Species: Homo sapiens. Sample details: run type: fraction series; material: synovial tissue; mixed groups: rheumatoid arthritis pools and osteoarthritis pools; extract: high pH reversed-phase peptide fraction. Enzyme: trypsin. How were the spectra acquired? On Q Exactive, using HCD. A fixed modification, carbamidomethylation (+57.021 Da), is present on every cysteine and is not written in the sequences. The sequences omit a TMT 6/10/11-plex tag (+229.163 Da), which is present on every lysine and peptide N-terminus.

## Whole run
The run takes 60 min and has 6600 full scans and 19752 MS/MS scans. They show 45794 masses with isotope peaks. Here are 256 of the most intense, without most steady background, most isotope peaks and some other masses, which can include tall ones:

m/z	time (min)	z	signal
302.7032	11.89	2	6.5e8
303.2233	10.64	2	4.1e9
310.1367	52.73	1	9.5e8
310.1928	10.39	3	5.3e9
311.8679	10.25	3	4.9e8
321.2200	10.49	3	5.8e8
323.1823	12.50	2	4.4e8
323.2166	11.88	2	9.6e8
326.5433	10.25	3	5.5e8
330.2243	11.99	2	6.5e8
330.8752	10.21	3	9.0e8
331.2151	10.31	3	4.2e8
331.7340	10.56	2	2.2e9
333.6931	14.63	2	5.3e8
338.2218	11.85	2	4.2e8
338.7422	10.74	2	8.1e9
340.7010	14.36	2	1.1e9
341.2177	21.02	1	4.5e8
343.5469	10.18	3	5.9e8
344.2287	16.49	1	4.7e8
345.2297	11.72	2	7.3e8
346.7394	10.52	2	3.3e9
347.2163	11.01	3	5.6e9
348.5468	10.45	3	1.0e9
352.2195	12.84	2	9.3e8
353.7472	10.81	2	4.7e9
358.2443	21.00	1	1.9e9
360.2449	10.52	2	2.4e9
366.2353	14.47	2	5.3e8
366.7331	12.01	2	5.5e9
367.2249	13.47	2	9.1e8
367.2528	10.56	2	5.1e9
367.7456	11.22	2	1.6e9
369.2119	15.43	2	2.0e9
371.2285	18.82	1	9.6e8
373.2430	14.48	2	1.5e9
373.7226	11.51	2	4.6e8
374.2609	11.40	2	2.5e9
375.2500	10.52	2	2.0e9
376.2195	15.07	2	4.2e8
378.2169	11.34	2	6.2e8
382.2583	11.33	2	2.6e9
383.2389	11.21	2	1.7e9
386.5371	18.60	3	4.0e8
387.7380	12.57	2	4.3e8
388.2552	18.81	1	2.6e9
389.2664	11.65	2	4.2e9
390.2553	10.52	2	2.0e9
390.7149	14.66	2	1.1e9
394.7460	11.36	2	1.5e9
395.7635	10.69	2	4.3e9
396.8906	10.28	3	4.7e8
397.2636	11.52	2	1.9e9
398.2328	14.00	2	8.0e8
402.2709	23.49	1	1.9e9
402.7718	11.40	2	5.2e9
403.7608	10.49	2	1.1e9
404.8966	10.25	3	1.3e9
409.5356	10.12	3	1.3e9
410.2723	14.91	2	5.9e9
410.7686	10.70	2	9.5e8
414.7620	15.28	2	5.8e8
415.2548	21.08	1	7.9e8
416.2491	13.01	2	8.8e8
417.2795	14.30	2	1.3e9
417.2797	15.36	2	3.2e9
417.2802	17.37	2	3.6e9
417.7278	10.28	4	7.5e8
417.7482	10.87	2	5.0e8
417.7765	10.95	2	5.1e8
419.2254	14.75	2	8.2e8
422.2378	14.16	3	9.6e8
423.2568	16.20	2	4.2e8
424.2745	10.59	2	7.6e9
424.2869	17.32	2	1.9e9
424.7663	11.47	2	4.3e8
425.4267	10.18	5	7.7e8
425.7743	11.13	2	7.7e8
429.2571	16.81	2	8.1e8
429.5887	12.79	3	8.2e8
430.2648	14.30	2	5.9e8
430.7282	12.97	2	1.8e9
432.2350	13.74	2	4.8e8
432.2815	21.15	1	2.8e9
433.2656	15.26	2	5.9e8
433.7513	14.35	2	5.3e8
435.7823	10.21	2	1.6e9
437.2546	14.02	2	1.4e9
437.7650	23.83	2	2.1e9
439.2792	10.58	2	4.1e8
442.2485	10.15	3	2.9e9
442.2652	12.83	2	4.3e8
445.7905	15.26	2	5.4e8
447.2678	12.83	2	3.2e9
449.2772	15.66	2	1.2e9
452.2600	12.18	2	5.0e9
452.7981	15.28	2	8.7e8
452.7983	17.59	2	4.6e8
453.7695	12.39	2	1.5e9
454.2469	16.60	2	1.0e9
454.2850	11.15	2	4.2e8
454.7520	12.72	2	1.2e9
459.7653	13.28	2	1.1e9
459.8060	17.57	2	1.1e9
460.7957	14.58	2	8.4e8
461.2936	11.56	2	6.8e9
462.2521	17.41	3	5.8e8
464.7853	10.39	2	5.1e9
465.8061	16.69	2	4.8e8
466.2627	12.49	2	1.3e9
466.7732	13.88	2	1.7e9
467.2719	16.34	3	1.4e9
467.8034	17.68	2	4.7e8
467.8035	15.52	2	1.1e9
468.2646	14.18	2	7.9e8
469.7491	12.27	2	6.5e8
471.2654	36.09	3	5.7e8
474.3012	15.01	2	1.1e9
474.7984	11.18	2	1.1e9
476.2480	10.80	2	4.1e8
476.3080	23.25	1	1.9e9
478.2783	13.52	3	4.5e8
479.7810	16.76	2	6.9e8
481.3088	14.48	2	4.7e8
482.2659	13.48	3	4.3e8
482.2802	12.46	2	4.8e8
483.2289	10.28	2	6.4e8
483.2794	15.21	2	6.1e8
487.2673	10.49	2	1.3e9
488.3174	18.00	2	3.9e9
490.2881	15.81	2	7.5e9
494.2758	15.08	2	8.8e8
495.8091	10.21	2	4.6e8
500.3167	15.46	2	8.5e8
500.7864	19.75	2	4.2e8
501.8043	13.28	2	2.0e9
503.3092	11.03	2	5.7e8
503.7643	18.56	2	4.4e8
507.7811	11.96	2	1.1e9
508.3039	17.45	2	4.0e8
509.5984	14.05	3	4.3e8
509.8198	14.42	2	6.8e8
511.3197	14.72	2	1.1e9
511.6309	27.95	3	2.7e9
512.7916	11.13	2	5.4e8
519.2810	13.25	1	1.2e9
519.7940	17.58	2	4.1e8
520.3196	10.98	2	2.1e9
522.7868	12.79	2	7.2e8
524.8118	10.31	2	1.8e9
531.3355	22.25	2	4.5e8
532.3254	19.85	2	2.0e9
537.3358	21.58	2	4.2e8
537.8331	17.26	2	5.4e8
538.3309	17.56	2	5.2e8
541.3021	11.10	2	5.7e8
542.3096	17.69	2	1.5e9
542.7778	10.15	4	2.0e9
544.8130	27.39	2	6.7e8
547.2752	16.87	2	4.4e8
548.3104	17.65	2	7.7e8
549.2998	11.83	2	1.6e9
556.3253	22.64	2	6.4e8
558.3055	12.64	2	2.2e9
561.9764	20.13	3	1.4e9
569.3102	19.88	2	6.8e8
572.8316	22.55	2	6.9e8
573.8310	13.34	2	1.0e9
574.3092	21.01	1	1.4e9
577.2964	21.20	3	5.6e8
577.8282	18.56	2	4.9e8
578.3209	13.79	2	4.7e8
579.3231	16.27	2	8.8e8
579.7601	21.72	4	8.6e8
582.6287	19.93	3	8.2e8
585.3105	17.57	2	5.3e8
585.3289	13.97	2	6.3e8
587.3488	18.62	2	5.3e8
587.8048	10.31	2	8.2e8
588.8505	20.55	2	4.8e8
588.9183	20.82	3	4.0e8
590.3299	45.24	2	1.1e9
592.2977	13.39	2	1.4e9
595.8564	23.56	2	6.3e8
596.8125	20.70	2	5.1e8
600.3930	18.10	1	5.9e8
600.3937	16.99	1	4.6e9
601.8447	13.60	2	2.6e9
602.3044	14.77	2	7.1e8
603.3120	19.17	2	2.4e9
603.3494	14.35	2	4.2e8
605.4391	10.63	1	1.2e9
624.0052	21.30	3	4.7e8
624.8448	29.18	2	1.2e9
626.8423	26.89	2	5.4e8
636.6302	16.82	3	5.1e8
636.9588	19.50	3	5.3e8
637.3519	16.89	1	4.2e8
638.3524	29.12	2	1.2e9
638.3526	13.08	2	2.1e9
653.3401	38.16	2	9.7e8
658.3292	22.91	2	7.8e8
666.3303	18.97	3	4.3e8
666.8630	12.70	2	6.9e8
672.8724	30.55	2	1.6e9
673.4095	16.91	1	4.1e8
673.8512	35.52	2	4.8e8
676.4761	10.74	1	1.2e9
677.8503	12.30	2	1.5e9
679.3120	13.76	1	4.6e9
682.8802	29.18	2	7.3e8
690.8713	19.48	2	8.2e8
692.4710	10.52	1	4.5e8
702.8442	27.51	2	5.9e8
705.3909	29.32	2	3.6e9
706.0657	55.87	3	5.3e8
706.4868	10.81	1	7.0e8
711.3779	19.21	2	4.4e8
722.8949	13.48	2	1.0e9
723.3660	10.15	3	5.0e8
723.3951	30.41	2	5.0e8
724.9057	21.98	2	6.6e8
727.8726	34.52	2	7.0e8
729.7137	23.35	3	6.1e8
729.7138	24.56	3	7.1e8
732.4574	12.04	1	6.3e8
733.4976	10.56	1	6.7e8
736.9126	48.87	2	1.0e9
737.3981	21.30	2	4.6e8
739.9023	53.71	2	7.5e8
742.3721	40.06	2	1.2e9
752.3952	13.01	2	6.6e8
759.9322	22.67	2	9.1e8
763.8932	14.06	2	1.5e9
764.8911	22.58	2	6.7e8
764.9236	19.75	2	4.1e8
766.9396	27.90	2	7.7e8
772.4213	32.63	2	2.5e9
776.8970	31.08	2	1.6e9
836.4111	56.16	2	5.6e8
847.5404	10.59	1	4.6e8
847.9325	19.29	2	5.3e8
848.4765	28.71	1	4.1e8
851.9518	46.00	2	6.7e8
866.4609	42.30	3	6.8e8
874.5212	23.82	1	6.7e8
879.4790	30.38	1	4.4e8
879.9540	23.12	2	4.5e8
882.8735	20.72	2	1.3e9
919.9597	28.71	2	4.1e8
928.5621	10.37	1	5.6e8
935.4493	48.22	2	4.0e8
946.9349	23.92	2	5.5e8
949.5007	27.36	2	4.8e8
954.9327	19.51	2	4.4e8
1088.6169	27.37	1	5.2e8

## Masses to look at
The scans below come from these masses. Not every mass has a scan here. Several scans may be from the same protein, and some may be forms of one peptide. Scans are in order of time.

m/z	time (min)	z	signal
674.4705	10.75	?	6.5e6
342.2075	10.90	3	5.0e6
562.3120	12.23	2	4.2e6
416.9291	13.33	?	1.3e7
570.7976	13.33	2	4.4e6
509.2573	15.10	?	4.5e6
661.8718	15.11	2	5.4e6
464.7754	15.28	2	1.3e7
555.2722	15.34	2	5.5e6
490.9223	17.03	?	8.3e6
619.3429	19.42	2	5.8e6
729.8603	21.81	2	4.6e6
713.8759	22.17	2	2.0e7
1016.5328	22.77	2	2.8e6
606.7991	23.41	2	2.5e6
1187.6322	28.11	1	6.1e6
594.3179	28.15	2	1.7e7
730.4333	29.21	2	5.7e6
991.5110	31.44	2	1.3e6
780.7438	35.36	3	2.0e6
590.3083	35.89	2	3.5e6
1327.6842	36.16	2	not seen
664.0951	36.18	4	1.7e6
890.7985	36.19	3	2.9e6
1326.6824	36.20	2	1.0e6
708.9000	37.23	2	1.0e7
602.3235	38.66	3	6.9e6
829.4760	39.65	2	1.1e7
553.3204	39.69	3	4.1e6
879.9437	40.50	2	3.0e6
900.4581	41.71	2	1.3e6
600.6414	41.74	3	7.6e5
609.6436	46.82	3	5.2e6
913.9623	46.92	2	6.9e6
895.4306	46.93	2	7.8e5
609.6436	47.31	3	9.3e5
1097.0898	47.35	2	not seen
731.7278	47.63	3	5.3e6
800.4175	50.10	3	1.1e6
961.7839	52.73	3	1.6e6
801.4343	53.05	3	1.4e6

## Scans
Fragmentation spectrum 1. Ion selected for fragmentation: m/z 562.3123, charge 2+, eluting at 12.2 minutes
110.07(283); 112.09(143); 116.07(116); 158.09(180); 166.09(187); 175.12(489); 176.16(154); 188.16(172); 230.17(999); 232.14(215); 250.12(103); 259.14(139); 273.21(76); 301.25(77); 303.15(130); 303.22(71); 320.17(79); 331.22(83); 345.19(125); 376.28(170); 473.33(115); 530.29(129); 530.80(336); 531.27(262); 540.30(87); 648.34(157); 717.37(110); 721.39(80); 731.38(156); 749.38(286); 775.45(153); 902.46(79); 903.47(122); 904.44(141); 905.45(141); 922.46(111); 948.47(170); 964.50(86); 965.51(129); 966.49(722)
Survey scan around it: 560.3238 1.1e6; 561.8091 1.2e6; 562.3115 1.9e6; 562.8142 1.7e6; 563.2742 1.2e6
Possible sequences:
  TTESTVTR (99%)
Annotation: Imm-R-NH3 (112.09); y1-NH3 (158.09); y1 (175.12); tag ion (230.17); y2-NH3 (259.14); a1 (303.22); b1 (331.22); b4 (648.34); a5 (721.39); b5-H2O (731.38); b5 (749.38)

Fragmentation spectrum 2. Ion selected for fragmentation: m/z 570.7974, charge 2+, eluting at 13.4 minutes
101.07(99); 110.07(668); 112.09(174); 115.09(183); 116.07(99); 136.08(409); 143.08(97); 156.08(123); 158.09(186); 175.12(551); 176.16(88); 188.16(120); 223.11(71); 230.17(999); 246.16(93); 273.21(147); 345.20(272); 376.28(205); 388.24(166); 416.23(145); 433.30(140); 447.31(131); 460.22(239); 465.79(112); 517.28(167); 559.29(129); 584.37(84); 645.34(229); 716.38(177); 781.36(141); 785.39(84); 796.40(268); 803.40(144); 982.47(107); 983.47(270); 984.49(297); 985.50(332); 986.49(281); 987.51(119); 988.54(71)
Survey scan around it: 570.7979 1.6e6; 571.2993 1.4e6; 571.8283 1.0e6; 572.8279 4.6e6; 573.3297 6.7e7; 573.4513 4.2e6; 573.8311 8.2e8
Possible sequences:
  DATQASYR (99%)
Annotation: Imm-Q (101.07); Imm-R-NH3 (112.09); Imm-Y (136.08); y1-NH3 (158.09); y1 (175.12); tag ion (230.17); b1 (345.20); a2 (388.24); b2 (416.23); b3 (517.28); b4 (645.34); b5 (716.38); y7 (796.40)

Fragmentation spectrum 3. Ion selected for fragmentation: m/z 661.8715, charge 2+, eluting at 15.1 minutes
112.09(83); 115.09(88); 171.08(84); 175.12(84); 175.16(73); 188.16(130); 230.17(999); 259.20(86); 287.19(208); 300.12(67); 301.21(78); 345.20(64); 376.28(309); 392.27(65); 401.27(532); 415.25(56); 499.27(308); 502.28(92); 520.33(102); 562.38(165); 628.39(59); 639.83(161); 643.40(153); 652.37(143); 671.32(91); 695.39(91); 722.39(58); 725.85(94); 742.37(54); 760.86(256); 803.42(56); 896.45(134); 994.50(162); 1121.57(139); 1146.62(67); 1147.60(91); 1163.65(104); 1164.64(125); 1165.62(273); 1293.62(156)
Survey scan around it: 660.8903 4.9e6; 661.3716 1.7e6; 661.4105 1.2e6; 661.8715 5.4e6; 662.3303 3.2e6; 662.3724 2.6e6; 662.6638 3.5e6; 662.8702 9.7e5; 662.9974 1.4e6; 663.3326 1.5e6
Possible sequences:
  NASVSDSGK (90%)
Annotation: tag ion (230.17); y1 (376.28); b2 (415.25); b3 (502.28); y3 (520.33); y5 (722.39); b6 (803.42)

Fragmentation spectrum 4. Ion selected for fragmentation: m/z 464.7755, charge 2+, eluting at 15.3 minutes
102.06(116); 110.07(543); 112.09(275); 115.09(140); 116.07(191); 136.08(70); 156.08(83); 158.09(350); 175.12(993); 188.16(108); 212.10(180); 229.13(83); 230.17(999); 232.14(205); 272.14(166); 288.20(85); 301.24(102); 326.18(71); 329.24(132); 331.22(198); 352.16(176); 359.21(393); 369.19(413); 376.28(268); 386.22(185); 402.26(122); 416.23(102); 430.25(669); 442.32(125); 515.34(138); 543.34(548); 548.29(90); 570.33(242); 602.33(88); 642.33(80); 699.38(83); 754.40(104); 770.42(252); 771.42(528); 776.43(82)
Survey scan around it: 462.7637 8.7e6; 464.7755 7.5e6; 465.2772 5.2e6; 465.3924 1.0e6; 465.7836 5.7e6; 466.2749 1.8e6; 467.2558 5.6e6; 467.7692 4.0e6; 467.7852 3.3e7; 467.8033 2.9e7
Possible sequences:
  EALPGGR (95%)
Annotation: Imm-E (102.06); Imm-R-NH3 (112.09); y1-NH3 (158.09); y1 (175.12); internal PGG (212.10); tag ion (230.17); y2 (232.14); y3-NH3 (272.14); a1 (331.22); b1 (359.21); y4-NH3 (369.19); y4 (386.22); a2 (402.26); b2 (430.25); a3 (515.34); b3 (543.34)

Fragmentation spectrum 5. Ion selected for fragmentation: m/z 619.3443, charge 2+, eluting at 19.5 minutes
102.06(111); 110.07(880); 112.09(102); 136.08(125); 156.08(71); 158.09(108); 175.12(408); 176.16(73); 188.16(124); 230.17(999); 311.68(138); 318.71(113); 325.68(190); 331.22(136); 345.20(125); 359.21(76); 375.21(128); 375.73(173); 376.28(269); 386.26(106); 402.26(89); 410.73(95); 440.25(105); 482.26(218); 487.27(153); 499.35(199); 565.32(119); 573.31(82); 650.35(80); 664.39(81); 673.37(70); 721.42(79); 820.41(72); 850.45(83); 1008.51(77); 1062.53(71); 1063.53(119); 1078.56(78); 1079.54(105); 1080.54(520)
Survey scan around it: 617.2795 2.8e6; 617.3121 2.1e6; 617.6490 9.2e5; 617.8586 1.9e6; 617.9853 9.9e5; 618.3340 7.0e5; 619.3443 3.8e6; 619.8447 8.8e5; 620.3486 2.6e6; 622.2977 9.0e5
Possible sequences:
  TAYVGENVR (99%)
Annotation: Imm-E (102.06); Imm-R-NH3 (112.09); Imm-Y (136.08); y1-NH3 (158.09); y1 (175.12); tag ion (230.17); b1 (331.22); b2 (402.26); b3 (565.32); b4 (664.39); y6 (673.37); b5 (721.42); b6 (850.45)

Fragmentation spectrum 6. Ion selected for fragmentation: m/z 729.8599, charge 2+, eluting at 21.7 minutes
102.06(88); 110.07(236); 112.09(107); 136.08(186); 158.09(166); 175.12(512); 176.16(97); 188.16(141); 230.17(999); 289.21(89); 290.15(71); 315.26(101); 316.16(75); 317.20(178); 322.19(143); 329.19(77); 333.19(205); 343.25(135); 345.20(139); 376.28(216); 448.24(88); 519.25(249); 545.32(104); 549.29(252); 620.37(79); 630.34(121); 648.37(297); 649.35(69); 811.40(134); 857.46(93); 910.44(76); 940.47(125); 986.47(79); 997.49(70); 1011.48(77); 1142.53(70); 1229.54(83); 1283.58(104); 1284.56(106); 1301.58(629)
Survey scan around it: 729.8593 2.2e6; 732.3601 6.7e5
Possible sequences:
  SMTVYEGESAR (99%)
Annotation: Imm-E (102.06); Imm-R-NH3 (112.09); Imm-Y (136.08); y1-NH3 (158.09); y1 (175.12); tag ion (230.17); a1 (289.21); y3-NH3 (316.16); b1 (317.20); y3 (333.19); b2 (448.24); y5 (519.25); b3 (549.29); a4 (620.37); b4 (648.37); y8 (910.44); b6 (940.47); b7 (997.49); y9 (1011.48); y10 (1142.53)

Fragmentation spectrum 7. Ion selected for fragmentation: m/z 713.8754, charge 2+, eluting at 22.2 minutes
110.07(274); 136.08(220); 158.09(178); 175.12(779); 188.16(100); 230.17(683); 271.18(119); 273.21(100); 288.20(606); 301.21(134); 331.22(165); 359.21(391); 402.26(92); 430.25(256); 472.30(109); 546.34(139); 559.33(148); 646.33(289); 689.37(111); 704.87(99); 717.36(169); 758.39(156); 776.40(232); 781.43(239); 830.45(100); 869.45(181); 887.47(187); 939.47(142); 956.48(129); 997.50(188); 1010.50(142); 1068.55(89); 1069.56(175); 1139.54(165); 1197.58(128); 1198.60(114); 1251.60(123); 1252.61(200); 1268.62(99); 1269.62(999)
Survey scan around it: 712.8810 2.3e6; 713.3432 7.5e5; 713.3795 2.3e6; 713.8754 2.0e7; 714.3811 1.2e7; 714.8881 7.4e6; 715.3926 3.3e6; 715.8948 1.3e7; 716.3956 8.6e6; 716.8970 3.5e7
Possible sequences:
  AEASTSYAELR (99%)
Annotation: Imm-Y (136.08); y1-NH3 (158.09); y1 (175.12); tag ion (230.17); y2-NH3 (271.18); a1 (273.21); y2 (288.20); b1 (301.21); a2 (402.26); b2 (430.25); b5 (689.37); p-H2O++ (704.87); b6-H2O (758.39); b6 (776.40); b7 (939.47); y9 (997.50); b8 (1010.50); b9 (1139.54)
Probably co-isolated: EISPGSGPGEIR, charge 2, m/z 714.39; its peaks: b2 (472.30); b3 (559.33); y9 (869.45); y10 (956.48); y11 (1069.56)

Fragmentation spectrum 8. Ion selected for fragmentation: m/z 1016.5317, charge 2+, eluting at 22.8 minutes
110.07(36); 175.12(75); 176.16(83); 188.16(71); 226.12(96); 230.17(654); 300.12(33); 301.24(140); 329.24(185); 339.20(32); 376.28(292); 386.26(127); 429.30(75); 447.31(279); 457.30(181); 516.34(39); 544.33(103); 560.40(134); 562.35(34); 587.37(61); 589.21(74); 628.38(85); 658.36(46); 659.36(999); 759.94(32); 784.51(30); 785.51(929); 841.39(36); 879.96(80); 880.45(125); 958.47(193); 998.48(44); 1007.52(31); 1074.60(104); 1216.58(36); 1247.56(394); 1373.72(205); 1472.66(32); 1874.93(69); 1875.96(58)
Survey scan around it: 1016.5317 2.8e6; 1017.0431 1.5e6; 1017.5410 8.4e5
Possible sequences:
  VGASDPSDSSDPQIAK (99%)
Annotation: internal PQ (226.12); tag ion (230.17); internal SDP (300.12); a1 (301.24); b1 (329.24); internal PQI (339.20); y1 (376.28); b2 (386.26); a3 (429.30); y2 (447.31); b3 (457.30); a4 (516.34); b4 (544.33); y3 (560.40); internal PSDSSD (589.21); b5 (659.36); y5 (785.51); b8 (958.47); p-H2O++ (1007.52); y8 (1074.60); b11 (1247.56); y11 (1373.72); b13 (1472.66)

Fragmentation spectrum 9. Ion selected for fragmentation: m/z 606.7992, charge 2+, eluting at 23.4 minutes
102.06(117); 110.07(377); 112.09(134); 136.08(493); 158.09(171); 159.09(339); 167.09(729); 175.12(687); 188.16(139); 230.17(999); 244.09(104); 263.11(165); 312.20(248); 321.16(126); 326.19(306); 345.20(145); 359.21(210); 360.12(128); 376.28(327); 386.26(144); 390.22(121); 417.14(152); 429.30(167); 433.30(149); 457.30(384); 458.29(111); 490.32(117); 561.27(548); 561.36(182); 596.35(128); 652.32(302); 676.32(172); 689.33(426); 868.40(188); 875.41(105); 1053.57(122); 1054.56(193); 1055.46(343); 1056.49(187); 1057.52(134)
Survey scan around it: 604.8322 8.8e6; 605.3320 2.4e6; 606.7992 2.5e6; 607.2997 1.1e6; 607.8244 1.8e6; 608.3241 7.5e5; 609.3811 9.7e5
Possible sequences:
  DTDQWYR (99%)
Annotation: Imm-R-NH3 (112.09); Imm-Y (136.08); y1-NH3 (158.09); Imm-W (159.09); y1 (175.12); tag ion (230.17); y2-NH3 (321.16); b1 (345.20); b3 (561.27); y4 (652.32); b4 (689.33); y6 (868.40); b5 (875.41)

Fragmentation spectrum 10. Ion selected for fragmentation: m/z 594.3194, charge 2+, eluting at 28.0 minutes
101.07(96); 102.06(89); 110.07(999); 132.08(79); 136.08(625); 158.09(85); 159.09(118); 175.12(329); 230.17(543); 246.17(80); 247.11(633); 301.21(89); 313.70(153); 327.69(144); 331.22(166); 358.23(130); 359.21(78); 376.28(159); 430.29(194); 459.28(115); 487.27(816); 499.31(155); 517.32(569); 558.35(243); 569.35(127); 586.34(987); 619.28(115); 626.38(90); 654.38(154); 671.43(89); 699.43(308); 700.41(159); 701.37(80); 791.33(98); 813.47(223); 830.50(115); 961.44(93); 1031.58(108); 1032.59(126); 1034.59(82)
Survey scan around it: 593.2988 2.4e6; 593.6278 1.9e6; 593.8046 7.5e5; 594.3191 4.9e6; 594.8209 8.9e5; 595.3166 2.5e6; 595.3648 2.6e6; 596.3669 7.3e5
Possible sequences:
  AGEVINQPM (99%)
Annotation: Imm-Q (101.07); Imm-E (102.06); tag ion (230.17); y2 (247.11); b1 (301.21); b2 (358.23); a3 (459.28); b3 (487.27); a4 (558.35); b4 (586.34); a5 (671.43); b5 (699.43); y6 (701.37); b6 (813.47)

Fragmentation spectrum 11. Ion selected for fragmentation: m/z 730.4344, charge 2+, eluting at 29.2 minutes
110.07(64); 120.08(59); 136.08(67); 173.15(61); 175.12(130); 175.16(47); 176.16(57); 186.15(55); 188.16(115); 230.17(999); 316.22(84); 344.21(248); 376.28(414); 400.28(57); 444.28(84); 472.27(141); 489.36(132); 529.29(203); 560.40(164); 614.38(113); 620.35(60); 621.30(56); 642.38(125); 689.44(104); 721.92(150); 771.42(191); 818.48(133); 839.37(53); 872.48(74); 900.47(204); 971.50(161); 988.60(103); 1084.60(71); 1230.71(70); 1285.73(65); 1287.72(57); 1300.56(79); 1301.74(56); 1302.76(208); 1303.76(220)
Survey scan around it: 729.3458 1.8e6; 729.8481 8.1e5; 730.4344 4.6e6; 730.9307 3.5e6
Possible sequences:
  NQGIEEALK (99%)
Annotation: tag ion (230.17); a1 (316.22); b1 (344.21); y1 (376.28); a2 (444.28); b2 (472.27); y2 (489.36); b3 (529.29); y3 (560.40); a4 (614.38); b4 (642.38); y4 (689.44); p-NH3++ (721.92); b5 (771.42); y5 (818.48); b6 (900.47); b7 (971.50); y7 (988.60)

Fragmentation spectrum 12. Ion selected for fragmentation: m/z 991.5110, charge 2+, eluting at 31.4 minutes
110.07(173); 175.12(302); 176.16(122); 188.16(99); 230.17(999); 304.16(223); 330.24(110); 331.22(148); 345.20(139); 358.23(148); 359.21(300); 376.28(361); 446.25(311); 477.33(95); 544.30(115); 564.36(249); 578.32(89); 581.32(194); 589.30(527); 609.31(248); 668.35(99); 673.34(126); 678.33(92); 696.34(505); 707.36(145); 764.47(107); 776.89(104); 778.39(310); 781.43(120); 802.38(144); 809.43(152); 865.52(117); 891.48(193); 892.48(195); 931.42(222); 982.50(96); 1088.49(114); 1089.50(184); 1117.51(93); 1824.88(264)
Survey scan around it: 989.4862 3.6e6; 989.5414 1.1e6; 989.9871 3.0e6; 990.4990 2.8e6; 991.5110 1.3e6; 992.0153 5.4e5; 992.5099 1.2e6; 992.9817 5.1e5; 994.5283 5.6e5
Possible sequences:
  QGEEEEWTTVSTK (99%)
Annotation: tag ion (230.17); a1 (330.24); b1 (358.23); y1 (376.28); y2 (477.33); b3 (544.30); y3 (564.36); b4 (673.34); y5 (764.47); b5 (802.38); y6 (865.52); b6 (931.42); p-H2O++ (982.50); b7 (1117.51)

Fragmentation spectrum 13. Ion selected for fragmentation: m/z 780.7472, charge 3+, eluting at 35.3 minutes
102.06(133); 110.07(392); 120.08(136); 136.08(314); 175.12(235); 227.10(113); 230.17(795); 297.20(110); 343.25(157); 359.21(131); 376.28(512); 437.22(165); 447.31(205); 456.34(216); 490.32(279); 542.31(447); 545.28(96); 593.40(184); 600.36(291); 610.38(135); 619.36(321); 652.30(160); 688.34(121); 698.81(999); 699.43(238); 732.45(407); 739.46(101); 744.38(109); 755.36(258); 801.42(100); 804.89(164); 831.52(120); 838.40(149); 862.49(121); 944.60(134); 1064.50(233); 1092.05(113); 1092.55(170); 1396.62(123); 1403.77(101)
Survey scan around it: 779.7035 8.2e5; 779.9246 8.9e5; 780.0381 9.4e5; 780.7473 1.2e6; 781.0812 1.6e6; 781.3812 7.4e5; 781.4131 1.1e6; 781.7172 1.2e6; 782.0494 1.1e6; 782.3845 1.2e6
Possible sequences:
  EADRGDSGTYDLVLENK (90%)
Annotation: Imm-E (102.06); Imm-Y (136.08); tag ion (230.17); b1 (359.21); y1 (376.28); b6++ (437.22); y2 (490.32); b3 (545.28); y3 (619.36); b11++ (698.81); y4 (732.45); b12++ (755.36); b13++ (804.89); y5 (831.52); y6 (944.60); b11 (1396.62)

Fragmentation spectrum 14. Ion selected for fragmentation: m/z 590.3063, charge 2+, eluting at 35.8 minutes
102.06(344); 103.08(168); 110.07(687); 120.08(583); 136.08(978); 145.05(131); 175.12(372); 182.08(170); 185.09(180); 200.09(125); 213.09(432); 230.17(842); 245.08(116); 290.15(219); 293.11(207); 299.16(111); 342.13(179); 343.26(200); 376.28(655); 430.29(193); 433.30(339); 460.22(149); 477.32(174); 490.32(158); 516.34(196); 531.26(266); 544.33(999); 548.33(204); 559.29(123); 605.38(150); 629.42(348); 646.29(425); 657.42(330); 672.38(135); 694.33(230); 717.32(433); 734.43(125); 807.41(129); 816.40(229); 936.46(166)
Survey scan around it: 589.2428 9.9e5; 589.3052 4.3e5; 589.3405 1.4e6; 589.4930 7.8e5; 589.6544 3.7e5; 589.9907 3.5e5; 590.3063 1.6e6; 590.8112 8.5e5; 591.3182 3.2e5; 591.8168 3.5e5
Possible sequences: unidentified

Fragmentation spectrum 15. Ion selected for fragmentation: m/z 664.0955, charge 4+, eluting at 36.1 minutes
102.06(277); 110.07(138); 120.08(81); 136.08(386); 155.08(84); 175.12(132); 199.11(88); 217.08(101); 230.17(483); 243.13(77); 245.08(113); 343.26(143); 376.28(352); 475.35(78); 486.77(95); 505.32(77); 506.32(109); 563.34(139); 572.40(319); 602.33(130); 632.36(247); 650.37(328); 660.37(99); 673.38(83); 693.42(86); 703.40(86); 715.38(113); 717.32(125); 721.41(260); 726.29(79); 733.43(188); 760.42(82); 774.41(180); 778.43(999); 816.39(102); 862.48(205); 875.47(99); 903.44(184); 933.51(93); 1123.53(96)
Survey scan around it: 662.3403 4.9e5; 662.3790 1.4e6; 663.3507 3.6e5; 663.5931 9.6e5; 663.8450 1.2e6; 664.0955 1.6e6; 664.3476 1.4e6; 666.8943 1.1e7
Possible sequences:
  VMAENEYGIGEPTETTEPVK picked at isotope +1 (90%)
Annotation: Imm-E (102.06); Imm-Y (136.08); tag ion (230.17); y1 (376.28); y2 (475.35); y3 (572.40); a4 (632.36); b4 (660.37); b5 (774.41); y14++ (875.47); b6 (903.44); b8 (1123.53)

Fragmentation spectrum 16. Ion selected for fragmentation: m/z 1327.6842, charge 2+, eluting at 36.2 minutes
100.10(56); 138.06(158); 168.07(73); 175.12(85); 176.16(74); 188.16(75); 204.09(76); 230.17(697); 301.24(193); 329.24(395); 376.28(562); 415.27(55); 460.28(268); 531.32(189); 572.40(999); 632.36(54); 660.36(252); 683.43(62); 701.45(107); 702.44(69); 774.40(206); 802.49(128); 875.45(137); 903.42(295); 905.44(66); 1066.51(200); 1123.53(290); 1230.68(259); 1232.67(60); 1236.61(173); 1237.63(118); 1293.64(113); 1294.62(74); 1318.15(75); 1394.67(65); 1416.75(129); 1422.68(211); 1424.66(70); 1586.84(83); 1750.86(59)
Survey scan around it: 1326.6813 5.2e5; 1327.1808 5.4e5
Possible sequences:
  VMAENEYGIGEPTETTEPVK picked at isotope +2 (99%)
Annotation: tag ion (230.17); a1 (301.24); b1 (329.24); y1 (376.28); b2 (460.28); b3 (531.32); y3 (572.40); a4 (632.36); b4 (660.36); y4-H2O (683.43); y4 (701.45); b5 (774.40); y5 (802.49); y14++ (875.45); b7 (1066.51); b8 (1123.53); y9 (1230.68); b9 (1236.61); b10 (1293.64); p-NH3++ (1318.15); y11 (1416.75); b11 (1422.68); y13 (1586.84)

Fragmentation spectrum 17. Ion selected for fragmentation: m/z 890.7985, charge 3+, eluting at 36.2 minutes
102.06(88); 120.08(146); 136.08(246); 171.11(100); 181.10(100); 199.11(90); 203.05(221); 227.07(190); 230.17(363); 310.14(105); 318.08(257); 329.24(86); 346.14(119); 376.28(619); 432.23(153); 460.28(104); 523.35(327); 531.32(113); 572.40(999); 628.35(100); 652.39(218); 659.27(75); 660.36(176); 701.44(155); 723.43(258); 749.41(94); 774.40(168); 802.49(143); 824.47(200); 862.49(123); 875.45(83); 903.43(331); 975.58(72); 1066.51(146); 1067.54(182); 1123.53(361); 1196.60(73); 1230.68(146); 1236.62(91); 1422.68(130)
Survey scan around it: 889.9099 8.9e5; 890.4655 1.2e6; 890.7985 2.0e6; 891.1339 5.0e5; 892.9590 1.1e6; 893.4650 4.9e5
Possible sequences:
  VMAENEYGIGEP[Oxidation]TETTEPVK picked at isotope +2 (80%)
  something unlisted (20%)
Annotation: Imm-E (102.06); Imm-Y (136.08); internal GI (171.11); tag ion (230.17); b1 (329.24); y1 (376.28); b2 (460.28); b3 (531.32); y3 (572.40); b4 (660.36); y4 (701.44); b5 (774.40); y5 (802.49); b7 (1066.51); b8 (1123.53); b9 (1236.62); b11 (1422.68)

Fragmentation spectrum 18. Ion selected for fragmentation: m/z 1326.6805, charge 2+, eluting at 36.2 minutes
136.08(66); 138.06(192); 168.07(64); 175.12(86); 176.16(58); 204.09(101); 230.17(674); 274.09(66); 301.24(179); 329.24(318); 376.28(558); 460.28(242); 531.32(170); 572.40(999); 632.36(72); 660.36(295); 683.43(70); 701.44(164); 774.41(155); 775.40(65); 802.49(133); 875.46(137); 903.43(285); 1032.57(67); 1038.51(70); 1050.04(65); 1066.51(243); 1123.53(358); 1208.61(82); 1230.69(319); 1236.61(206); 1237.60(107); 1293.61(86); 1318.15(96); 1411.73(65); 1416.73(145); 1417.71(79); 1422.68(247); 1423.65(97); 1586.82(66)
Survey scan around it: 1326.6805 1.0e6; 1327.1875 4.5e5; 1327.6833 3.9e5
Possible sequences:
  VMAENEYGIGEPTETTEPVK (99%)
Annotation: Imm-Y (136.08); tag ion (230.17); a1 (301.24); b1 (329.24); y1 (376.28); b2 (460.28); b3 (531.32); y3 (572.40); a4 (632.36); b4 (660.36); y4-H2O (683.43); y4 (701.44); b5 (774.41); y5 (802.49); y14++ (875.46); y7 (1032.57); b7 (1066.51); b8 (1123.53); y9 (1230.69); b9 (1236.61); p-NH3++ (1318.15); y11 (1416.73); b11 (1422.68)

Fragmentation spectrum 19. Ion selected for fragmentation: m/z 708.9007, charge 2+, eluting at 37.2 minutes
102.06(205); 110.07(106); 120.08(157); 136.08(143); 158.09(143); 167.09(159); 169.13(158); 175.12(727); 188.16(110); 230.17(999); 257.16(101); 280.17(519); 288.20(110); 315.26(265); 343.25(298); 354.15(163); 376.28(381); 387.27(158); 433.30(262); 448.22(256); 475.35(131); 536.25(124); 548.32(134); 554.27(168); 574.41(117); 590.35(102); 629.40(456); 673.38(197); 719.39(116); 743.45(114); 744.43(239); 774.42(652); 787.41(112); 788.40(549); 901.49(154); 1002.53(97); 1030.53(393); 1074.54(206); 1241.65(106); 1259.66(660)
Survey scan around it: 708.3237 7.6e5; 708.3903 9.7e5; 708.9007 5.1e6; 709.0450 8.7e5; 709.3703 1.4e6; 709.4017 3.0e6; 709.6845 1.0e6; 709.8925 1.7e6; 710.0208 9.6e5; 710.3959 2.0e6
Possible sequences:
  LSQDDLEIVR (99%)
Annotation: Imm-E (102.06); y1-NH3 (158.09); y1 (175.12); tag ion (230.17); y2-NH3 (257.16); a1 (315.26); b1 (343.25); y3 (387.27); y5 (629.40); y6 (744.43); b5 (788.40); b6 (901.49); a7 (1002.53); b7 (1030.53); y9 (1074.54)

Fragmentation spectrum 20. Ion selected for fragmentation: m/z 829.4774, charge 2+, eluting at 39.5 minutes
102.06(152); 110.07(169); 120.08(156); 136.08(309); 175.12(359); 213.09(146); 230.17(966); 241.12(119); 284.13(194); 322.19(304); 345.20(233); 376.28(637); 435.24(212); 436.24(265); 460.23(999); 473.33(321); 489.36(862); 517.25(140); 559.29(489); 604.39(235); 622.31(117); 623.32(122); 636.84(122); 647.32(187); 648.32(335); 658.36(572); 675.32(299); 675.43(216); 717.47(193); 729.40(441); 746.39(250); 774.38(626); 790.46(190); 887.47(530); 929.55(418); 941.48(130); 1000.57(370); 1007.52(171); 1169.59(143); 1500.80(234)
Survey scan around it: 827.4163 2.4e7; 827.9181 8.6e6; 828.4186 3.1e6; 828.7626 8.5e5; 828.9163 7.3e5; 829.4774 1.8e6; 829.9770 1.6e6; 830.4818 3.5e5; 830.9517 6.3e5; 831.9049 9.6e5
Possible sequences:
  DDVVAPDLDLK (99%)
Annotation: internal PD (213.09); tag ion (230.17); internal APD (284.13); b1 (345.20); y1 (376.28); b2 (460.23); y2 (489.36); b3 (559.29); y3 (604.39); b4 (658.36); y4 (717.47); b5 (729.40); y6 (929.55); b7 (941.48); b9 (1169.59)

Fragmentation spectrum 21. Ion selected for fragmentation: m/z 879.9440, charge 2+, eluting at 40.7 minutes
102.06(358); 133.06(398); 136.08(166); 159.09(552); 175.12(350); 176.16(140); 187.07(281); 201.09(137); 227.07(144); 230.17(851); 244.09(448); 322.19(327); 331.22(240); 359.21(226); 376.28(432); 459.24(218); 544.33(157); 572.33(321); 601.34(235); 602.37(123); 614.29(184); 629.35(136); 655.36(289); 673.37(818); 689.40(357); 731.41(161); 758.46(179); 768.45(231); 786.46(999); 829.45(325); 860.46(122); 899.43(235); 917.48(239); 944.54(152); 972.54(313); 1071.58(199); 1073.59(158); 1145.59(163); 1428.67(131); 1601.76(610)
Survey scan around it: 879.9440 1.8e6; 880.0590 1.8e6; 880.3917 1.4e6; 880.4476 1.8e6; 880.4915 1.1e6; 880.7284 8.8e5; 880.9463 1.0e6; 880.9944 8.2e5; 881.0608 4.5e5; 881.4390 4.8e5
Possible sequences:
  TTGLEEGVEYEFR (99%)
Annotation: Imm-E (102.06); Imm-Y (136.08); y1 (175.12); tag ion (230.17); y2 (322.19); b1 (331.22); b4 (602.37); y4 (614.29); b5 (731.41); b6 (860.46); y7 (899.43); b7 (917.48); b9 (1145.59); y12 (1428.67)

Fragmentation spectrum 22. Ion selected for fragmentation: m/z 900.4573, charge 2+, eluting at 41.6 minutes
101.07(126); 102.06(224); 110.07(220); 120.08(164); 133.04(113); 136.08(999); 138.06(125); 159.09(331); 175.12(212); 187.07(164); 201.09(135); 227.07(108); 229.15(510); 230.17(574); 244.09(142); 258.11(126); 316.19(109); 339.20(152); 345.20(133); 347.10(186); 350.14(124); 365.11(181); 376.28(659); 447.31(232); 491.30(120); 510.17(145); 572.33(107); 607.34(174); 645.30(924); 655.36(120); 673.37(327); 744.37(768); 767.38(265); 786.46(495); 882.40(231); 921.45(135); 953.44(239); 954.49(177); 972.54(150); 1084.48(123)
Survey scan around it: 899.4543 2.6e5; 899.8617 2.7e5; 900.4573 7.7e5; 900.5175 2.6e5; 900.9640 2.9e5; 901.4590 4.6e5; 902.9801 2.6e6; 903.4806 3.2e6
Possible sequences:
  DANDVPIQCEISPL (85%)
  something unlisted (15%)
Annotation: Imm-Q (101.07); Imm-E (102.06); Imm-C(cam) (133.04); y2 (229.15); tag ion (230.17); y3 (316.19); internal PIQ (339.20); b1 (345.20); b4 (645.30); b5 (744.37)

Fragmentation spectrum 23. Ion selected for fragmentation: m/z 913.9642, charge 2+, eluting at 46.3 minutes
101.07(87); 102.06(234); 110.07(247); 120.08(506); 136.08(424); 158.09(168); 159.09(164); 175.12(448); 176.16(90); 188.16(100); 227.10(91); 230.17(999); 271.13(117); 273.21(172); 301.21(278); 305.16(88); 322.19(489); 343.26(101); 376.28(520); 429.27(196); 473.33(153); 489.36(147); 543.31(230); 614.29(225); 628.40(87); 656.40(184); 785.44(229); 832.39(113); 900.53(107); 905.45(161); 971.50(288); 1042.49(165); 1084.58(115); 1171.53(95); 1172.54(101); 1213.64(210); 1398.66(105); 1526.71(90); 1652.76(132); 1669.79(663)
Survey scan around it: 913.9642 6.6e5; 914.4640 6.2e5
Possible sequences:
  AQNLEEGIEYEFR (99%)
Annotation: Imm-Q (101.07); Imm-E (102.06); Imm-F (120.08); Imm-Y (136.08); y1-NH3 (158.09); y1 (175.12); tag ion (230.17); a1 (273.21); b1 (301.21); y2-NH3 (305.16); y2 (322.19); b2 (429.27); b3 (543.31); y4 (614.29); a4 (628.40); b4 (656.40); b5 (785.44); p-NH3++ (905.45); b7 (971.50); y8 (1042.49); b8 (1084.58); y9 (1171.53); b9 (1213.64); y11 (1398.66); y12 (1526.71)

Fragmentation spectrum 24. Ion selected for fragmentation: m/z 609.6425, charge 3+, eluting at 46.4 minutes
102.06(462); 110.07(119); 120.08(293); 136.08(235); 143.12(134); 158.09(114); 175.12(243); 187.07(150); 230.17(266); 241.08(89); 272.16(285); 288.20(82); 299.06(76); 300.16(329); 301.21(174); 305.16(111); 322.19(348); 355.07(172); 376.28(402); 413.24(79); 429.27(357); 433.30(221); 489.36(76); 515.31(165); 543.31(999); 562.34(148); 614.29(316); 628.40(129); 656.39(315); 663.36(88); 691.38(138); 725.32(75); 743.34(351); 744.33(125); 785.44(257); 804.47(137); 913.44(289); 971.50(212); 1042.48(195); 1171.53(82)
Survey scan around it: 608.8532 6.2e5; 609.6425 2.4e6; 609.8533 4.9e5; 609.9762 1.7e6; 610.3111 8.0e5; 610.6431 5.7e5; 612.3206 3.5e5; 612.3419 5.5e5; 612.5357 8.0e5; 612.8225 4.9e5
Same neutral mass as scan 23, in a different charge state and at about the same time. Recurring here: scan 23's b4, b5, b7, y1, y2, y4, y8 and y9.
Possible sequences:
  AQNLEEGIEYEFR (99%)
Annotation: Imm-E (102.06); Imm-F (120.08); Imm-Y (136.08); y1-NH3 (158.09); y1 (175.12); internal EG (187.07); tag ion (230.17); internal EGI (300.16); b1 (301.21); y2-NH3 (305.16); y2 (322.19); b2 (429.27); a3 (515.31); b3 (543.31); y4 (614.29); a4 (628.40); b4 (656.39); y5-H2O (725.32); y5 (743.34); b5 (785.44); y7 (913.44); b7 (971.50); y8 (1042.48); y9 (1171.53)

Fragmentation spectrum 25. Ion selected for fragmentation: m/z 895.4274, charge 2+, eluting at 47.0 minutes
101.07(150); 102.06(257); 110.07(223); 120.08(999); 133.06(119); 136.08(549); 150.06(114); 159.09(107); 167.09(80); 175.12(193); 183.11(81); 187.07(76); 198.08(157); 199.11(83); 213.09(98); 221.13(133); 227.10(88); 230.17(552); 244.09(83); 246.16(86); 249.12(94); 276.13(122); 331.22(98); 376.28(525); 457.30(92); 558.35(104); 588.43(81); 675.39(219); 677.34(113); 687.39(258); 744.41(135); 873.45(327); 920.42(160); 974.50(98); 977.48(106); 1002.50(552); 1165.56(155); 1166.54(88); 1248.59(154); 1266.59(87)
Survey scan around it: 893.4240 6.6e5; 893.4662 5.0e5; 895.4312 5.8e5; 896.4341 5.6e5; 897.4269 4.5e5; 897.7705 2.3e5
Possible sequences:
  NLTEGEEYTFQVM (99%)
Annotation: Imm-Q (101.07); Imm-E (102.06); Imm-F (120.08); Imm-Y (136.08); y1 (150.06); internal EG (187.07); tag ion (230.17); y2 (249.12); internal FQ (276.13); b2 (457.30); b3 (558.35); b4 (687.39); b5 (744.41); b6 (873.45); a7 (974.50); b7 (1002.50); b8 (1165.56); b9-H2O (1248.59)

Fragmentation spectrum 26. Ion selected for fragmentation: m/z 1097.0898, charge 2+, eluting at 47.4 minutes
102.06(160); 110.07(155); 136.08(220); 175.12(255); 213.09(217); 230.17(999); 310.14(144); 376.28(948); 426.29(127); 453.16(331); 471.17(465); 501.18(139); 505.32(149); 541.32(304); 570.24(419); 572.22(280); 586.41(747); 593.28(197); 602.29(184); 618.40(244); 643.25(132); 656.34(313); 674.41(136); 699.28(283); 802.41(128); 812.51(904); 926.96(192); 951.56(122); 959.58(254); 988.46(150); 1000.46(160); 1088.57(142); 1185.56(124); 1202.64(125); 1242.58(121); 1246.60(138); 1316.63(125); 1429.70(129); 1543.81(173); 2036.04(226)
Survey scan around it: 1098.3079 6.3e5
Possible sequences:
  PVDDGGTEIEGYILEK (99%)
Annotation: Imm-E (102.06); Imm-Y (136.08); tag ion (230.17); y1 (376.28); b2 (426.29); y2 (505.32); b3 (541.32); y3 (618.40); b4 (656.34); y6 (951.56); b8 (1000.46); p-NH3++ (1088.57); b10 (1242.58)

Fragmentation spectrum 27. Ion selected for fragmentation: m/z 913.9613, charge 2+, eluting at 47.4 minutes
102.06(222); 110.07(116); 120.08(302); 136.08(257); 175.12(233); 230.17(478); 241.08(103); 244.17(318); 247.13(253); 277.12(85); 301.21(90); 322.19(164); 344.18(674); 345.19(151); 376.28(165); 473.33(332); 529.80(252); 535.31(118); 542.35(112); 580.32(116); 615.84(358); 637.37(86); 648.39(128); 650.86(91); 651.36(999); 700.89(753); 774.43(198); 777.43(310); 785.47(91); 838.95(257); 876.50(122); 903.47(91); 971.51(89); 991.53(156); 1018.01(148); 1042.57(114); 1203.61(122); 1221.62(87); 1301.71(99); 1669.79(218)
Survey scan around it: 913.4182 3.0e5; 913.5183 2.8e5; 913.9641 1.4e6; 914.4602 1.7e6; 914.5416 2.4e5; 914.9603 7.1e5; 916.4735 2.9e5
Same neutral mass as scan 24, at another charge. Shared peaks include scan 24's b1, b7, y1 and y2.
Possible sequences:
  AQNLEEGIEYEFR (90%)
Annotation: Imm-E (102.06); Imm-F (120.08); Imm-Y (136.08); y1 (175.12); tag ion (230.17); b1 (301.21); y2 (322.19); b7 (971.51)

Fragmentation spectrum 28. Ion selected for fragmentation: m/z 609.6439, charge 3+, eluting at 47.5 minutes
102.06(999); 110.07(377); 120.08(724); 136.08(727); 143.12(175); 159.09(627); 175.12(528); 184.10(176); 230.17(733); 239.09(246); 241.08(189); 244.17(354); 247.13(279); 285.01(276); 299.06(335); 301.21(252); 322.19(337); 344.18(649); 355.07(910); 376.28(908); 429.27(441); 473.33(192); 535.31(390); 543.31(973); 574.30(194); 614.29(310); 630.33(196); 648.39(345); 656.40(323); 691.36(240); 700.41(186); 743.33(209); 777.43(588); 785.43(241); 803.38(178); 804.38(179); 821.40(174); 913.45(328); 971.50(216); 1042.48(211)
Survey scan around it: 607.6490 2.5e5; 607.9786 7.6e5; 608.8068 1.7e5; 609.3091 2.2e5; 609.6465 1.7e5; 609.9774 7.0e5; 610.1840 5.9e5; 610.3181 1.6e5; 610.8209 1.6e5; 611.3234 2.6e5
The same neutral mass as scan 27, in a different charge state and at about the same time. Shared peaks include that scan's b1, b7, y1 and y2.
Possible sequences:
  AQNLEEGIEYEFR (99%)
Annotation: Imm-E (102.06); Imm-F (120.08); Imm-Y (136.08); y1 (175.12); tag ion (230.17); b1 (301.21); y2 (322.19); b2 (429.27); b3 (543.31); y4 (614.29); b4 (656.40); y5 (743.33); b5 (785.43); y7 (913.45); b7 (971.50); y8 (1042.48)

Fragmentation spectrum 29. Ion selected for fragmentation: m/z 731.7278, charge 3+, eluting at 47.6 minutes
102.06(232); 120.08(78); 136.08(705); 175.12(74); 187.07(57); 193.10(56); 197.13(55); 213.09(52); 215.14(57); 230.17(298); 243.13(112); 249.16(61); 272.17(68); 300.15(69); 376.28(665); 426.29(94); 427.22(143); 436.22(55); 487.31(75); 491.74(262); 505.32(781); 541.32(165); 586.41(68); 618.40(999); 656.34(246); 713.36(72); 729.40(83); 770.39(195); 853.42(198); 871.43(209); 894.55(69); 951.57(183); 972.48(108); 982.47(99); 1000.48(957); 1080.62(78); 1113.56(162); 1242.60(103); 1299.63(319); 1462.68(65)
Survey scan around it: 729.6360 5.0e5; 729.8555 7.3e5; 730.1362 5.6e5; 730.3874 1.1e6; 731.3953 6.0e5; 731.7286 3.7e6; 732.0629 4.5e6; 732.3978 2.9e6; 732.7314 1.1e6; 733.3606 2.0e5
The same neutral mass as scan 26, in a different charge state and at about the same time. Recurring here: that scan's b3, b4, b8, b10, y1, y2, y3 and y6.
Possible sequences:
  PVDDGGTEIEGYILEK (99%)
Annotation: Imm-E (102.06); Imm-Y (136.08); internal EG (187.07); internal EI-CO (215.14); tag ion (230.17); internal EI (243.13); internal IEG (300.15); y1 (376.28); b2 (426.29); y2-H2O (487.31); y2 (505.32); b3 (541.32); y3 (618.40); b4 (656.34); b5 (713.36); b6 (770.39); b7-H2O (853.42); b7 (871.43); y5 (894.55); y6 (951.57); a8 (972.48); b8-H2O (982.47); b8 (1000.48); y7 (1080.62); b9 (1113.56); b10 (1242.60); b11 (1299.63); b12 (1462.68)

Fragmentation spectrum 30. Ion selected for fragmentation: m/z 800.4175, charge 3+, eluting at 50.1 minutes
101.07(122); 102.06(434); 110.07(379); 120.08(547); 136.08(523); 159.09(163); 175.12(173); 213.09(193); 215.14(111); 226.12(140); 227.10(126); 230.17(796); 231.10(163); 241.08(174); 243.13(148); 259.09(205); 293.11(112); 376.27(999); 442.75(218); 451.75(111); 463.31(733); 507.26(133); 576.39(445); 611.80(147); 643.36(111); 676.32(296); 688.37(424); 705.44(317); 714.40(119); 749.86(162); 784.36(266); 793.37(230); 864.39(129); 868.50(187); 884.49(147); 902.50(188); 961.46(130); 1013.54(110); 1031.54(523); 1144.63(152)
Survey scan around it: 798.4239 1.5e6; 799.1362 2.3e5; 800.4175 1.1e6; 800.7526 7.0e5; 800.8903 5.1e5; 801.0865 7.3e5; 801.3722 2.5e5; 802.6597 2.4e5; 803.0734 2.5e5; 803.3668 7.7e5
Possible sequences:
  EVTEITEIEEEYEISK (90%)
Annotation: Imm-E (102.06); Imm-Y (136.08); internal TE-H2O (213.09); internal IT (215.14); tag ion (230.17); internal TE (231.10); internal EE-H2O (241.08); internal EI (243.13); internal EE (259.09); internal EY (293.11); y1 (376.27); y2 (463.31); y3 (576.39); b4 (688.37); y4 (705.44); y5 (868.50); b6-H2O (884.49); b6 (902.50); b7-H2O (1013.54); b7 (1031.54); b8 (1144.63)

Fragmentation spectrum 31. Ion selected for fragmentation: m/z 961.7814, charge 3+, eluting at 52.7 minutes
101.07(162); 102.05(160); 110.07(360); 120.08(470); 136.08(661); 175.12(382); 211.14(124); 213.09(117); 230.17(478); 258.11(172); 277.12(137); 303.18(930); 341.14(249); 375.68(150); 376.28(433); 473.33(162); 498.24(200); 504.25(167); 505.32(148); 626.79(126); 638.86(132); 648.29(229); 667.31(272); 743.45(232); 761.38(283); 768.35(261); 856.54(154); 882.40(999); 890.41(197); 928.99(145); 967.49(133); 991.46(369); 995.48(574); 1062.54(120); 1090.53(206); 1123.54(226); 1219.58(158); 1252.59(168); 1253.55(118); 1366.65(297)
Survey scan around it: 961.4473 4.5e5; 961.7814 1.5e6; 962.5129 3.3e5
Possible sequences:
  CNYTNIQETYFEVTELTEDQR picked at isotope +1 (99%)
Annotation: Imm-Q (101.07); Imm-E (102.05); Imm-F (120.08); Imm-Y (136.08); y1 (175.12); tag ion (230.17); internal QE (258.11); internal FE (277.12); y2 (303.18); b2 (504.25); y5 (648.29); b3 (667.31); y6 (761.38); b4 (768.35); b5 (882.40); y7 (890.41); a6 (967.49); y8 (991.46); b6 (995.48); y9 (1090.53); b7 (1123.54); y10 (1219.58); b8 (1252.59); y11 (1366.65)

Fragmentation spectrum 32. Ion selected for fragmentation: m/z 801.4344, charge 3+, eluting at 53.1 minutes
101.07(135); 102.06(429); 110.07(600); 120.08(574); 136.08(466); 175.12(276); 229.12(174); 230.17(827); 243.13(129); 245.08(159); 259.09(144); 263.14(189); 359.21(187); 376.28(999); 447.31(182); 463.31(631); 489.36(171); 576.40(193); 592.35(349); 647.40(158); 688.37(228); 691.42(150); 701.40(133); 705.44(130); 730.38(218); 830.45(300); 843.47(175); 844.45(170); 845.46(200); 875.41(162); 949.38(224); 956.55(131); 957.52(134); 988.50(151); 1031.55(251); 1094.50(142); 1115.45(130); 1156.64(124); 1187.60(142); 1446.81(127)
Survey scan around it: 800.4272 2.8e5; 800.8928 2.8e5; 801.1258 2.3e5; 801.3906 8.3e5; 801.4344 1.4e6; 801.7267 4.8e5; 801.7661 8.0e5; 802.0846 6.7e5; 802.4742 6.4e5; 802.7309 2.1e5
Possible sequences:
  EVTEITEIEEEYEISK picked at isotope +3 (80%)
  something unlisted (20%)
Annotation: Imm-E (102.06); Imm-Y (136.08); tag ion (230.17); b1 (359.21); y1 (376.28); y2 (463.31); y3 (576.40); b4 (688.37); y4 (705.44); b7 (1031.55)

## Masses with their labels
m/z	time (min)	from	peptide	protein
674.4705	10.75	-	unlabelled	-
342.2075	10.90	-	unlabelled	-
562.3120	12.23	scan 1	TTESTVTR	TTN
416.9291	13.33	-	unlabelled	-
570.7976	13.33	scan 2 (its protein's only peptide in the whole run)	DATQASYR	LLGL1 (rests on one peptide)
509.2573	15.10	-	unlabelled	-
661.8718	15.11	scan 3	NASVSDSGK	TTN
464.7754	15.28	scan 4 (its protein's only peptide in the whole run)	EALPGGR	NR0B1 (rests on one peptide)
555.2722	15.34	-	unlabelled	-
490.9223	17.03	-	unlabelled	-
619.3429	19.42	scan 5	TAYVGENVR	TTN
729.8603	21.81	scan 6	SMTVYEGESAR	TTN
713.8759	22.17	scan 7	AEASTSYAELR	TTN
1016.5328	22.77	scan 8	VGASDPSDSSDPQIAK	TTN
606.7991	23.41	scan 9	DTDQWYR	TTN
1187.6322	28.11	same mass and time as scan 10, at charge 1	AGEVINQPM	VCL
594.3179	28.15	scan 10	AGEVINQPM	VCL
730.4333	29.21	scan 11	NQGIEEALK	VCL
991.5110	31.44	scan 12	QGEEEEWTTVSTK	TTN
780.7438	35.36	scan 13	EADRGDSGTYDLVLENK	TTN
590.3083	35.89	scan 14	unlabelled	-
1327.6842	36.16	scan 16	VMAENEYGIGEPTETTEPVK picked at isotope +2	TTN
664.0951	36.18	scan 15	VMAENEYGIGEPTETTEPVK picked at isotope +1	TTN
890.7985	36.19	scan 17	VMAENEYGIGEP[Oxidation]TETTEPVK picked at isotope +2 (uncertain)	TTN, if the peptide is right
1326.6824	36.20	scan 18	VMAENEYGIGEPTETTEPVK	TTN
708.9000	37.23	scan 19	LSQDDLEIVR	TTN
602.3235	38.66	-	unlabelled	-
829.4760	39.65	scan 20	DDVVAPDLDLK	TTN
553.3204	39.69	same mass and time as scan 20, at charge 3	DDVVAPDLDLK	TTN
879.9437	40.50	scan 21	TTGLEEGVEYEFR	TTN
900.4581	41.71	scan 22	DANDVPIQCEISPL	UAP1
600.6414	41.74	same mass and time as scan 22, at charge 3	DANDVPIQCEISPL	UAP1
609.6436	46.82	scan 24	AQNLEEGIEYEFR	TTN
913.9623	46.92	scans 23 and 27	AQNLEEGIEYEFR	TTN
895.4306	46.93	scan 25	NLTEGEEYTFQVM	TTN
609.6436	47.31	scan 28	AQNLEEGIEYEFR	TTN
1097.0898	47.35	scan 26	PVDDGGTEIEGYILEK	TTN
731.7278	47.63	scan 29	PVDDGGTEIEGYILEK	TTN
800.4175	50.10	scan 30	EVTEITEIEEEYEISK	TTN
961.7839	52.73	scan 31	CNYTNIQETYFEVTELTEDQR picked at isotope +1	TTN
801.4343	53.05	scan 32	EVTEITEIEEEYEISK picked at isotope +3 (uncertain)	TTN, if the peptide is right

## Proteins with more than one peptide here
- Scans 1, 3, 5, 6, 7, 8, 9, 12, 13, 15, 16, 18, 19, 20, 21, 23, 24, 25, 26, 27, 28, 29, 30 and 31: 18 peptides of Titin (TTN, Q8WZ42). These scans cover residues 20902-20912, 21868-21887, 21953-21965, 23329-23341, 24411-24423, 25852-25867, 26661-26681, 27090-27105, 28134-28146, 30311-30317, 31123-31139, 32627-32635, 32983-32992, 33096-33106, 33167-33182, 33496-33506, 33758-33765 and 34122-34130 of its 34350 residues. Scans 17 and 32 may belong here too.
- Scans 10 and 11: 2 peptides of Vinculin (VCL, P18206). These scans cover residues 220-228 and 890-898 of its 1134 residues.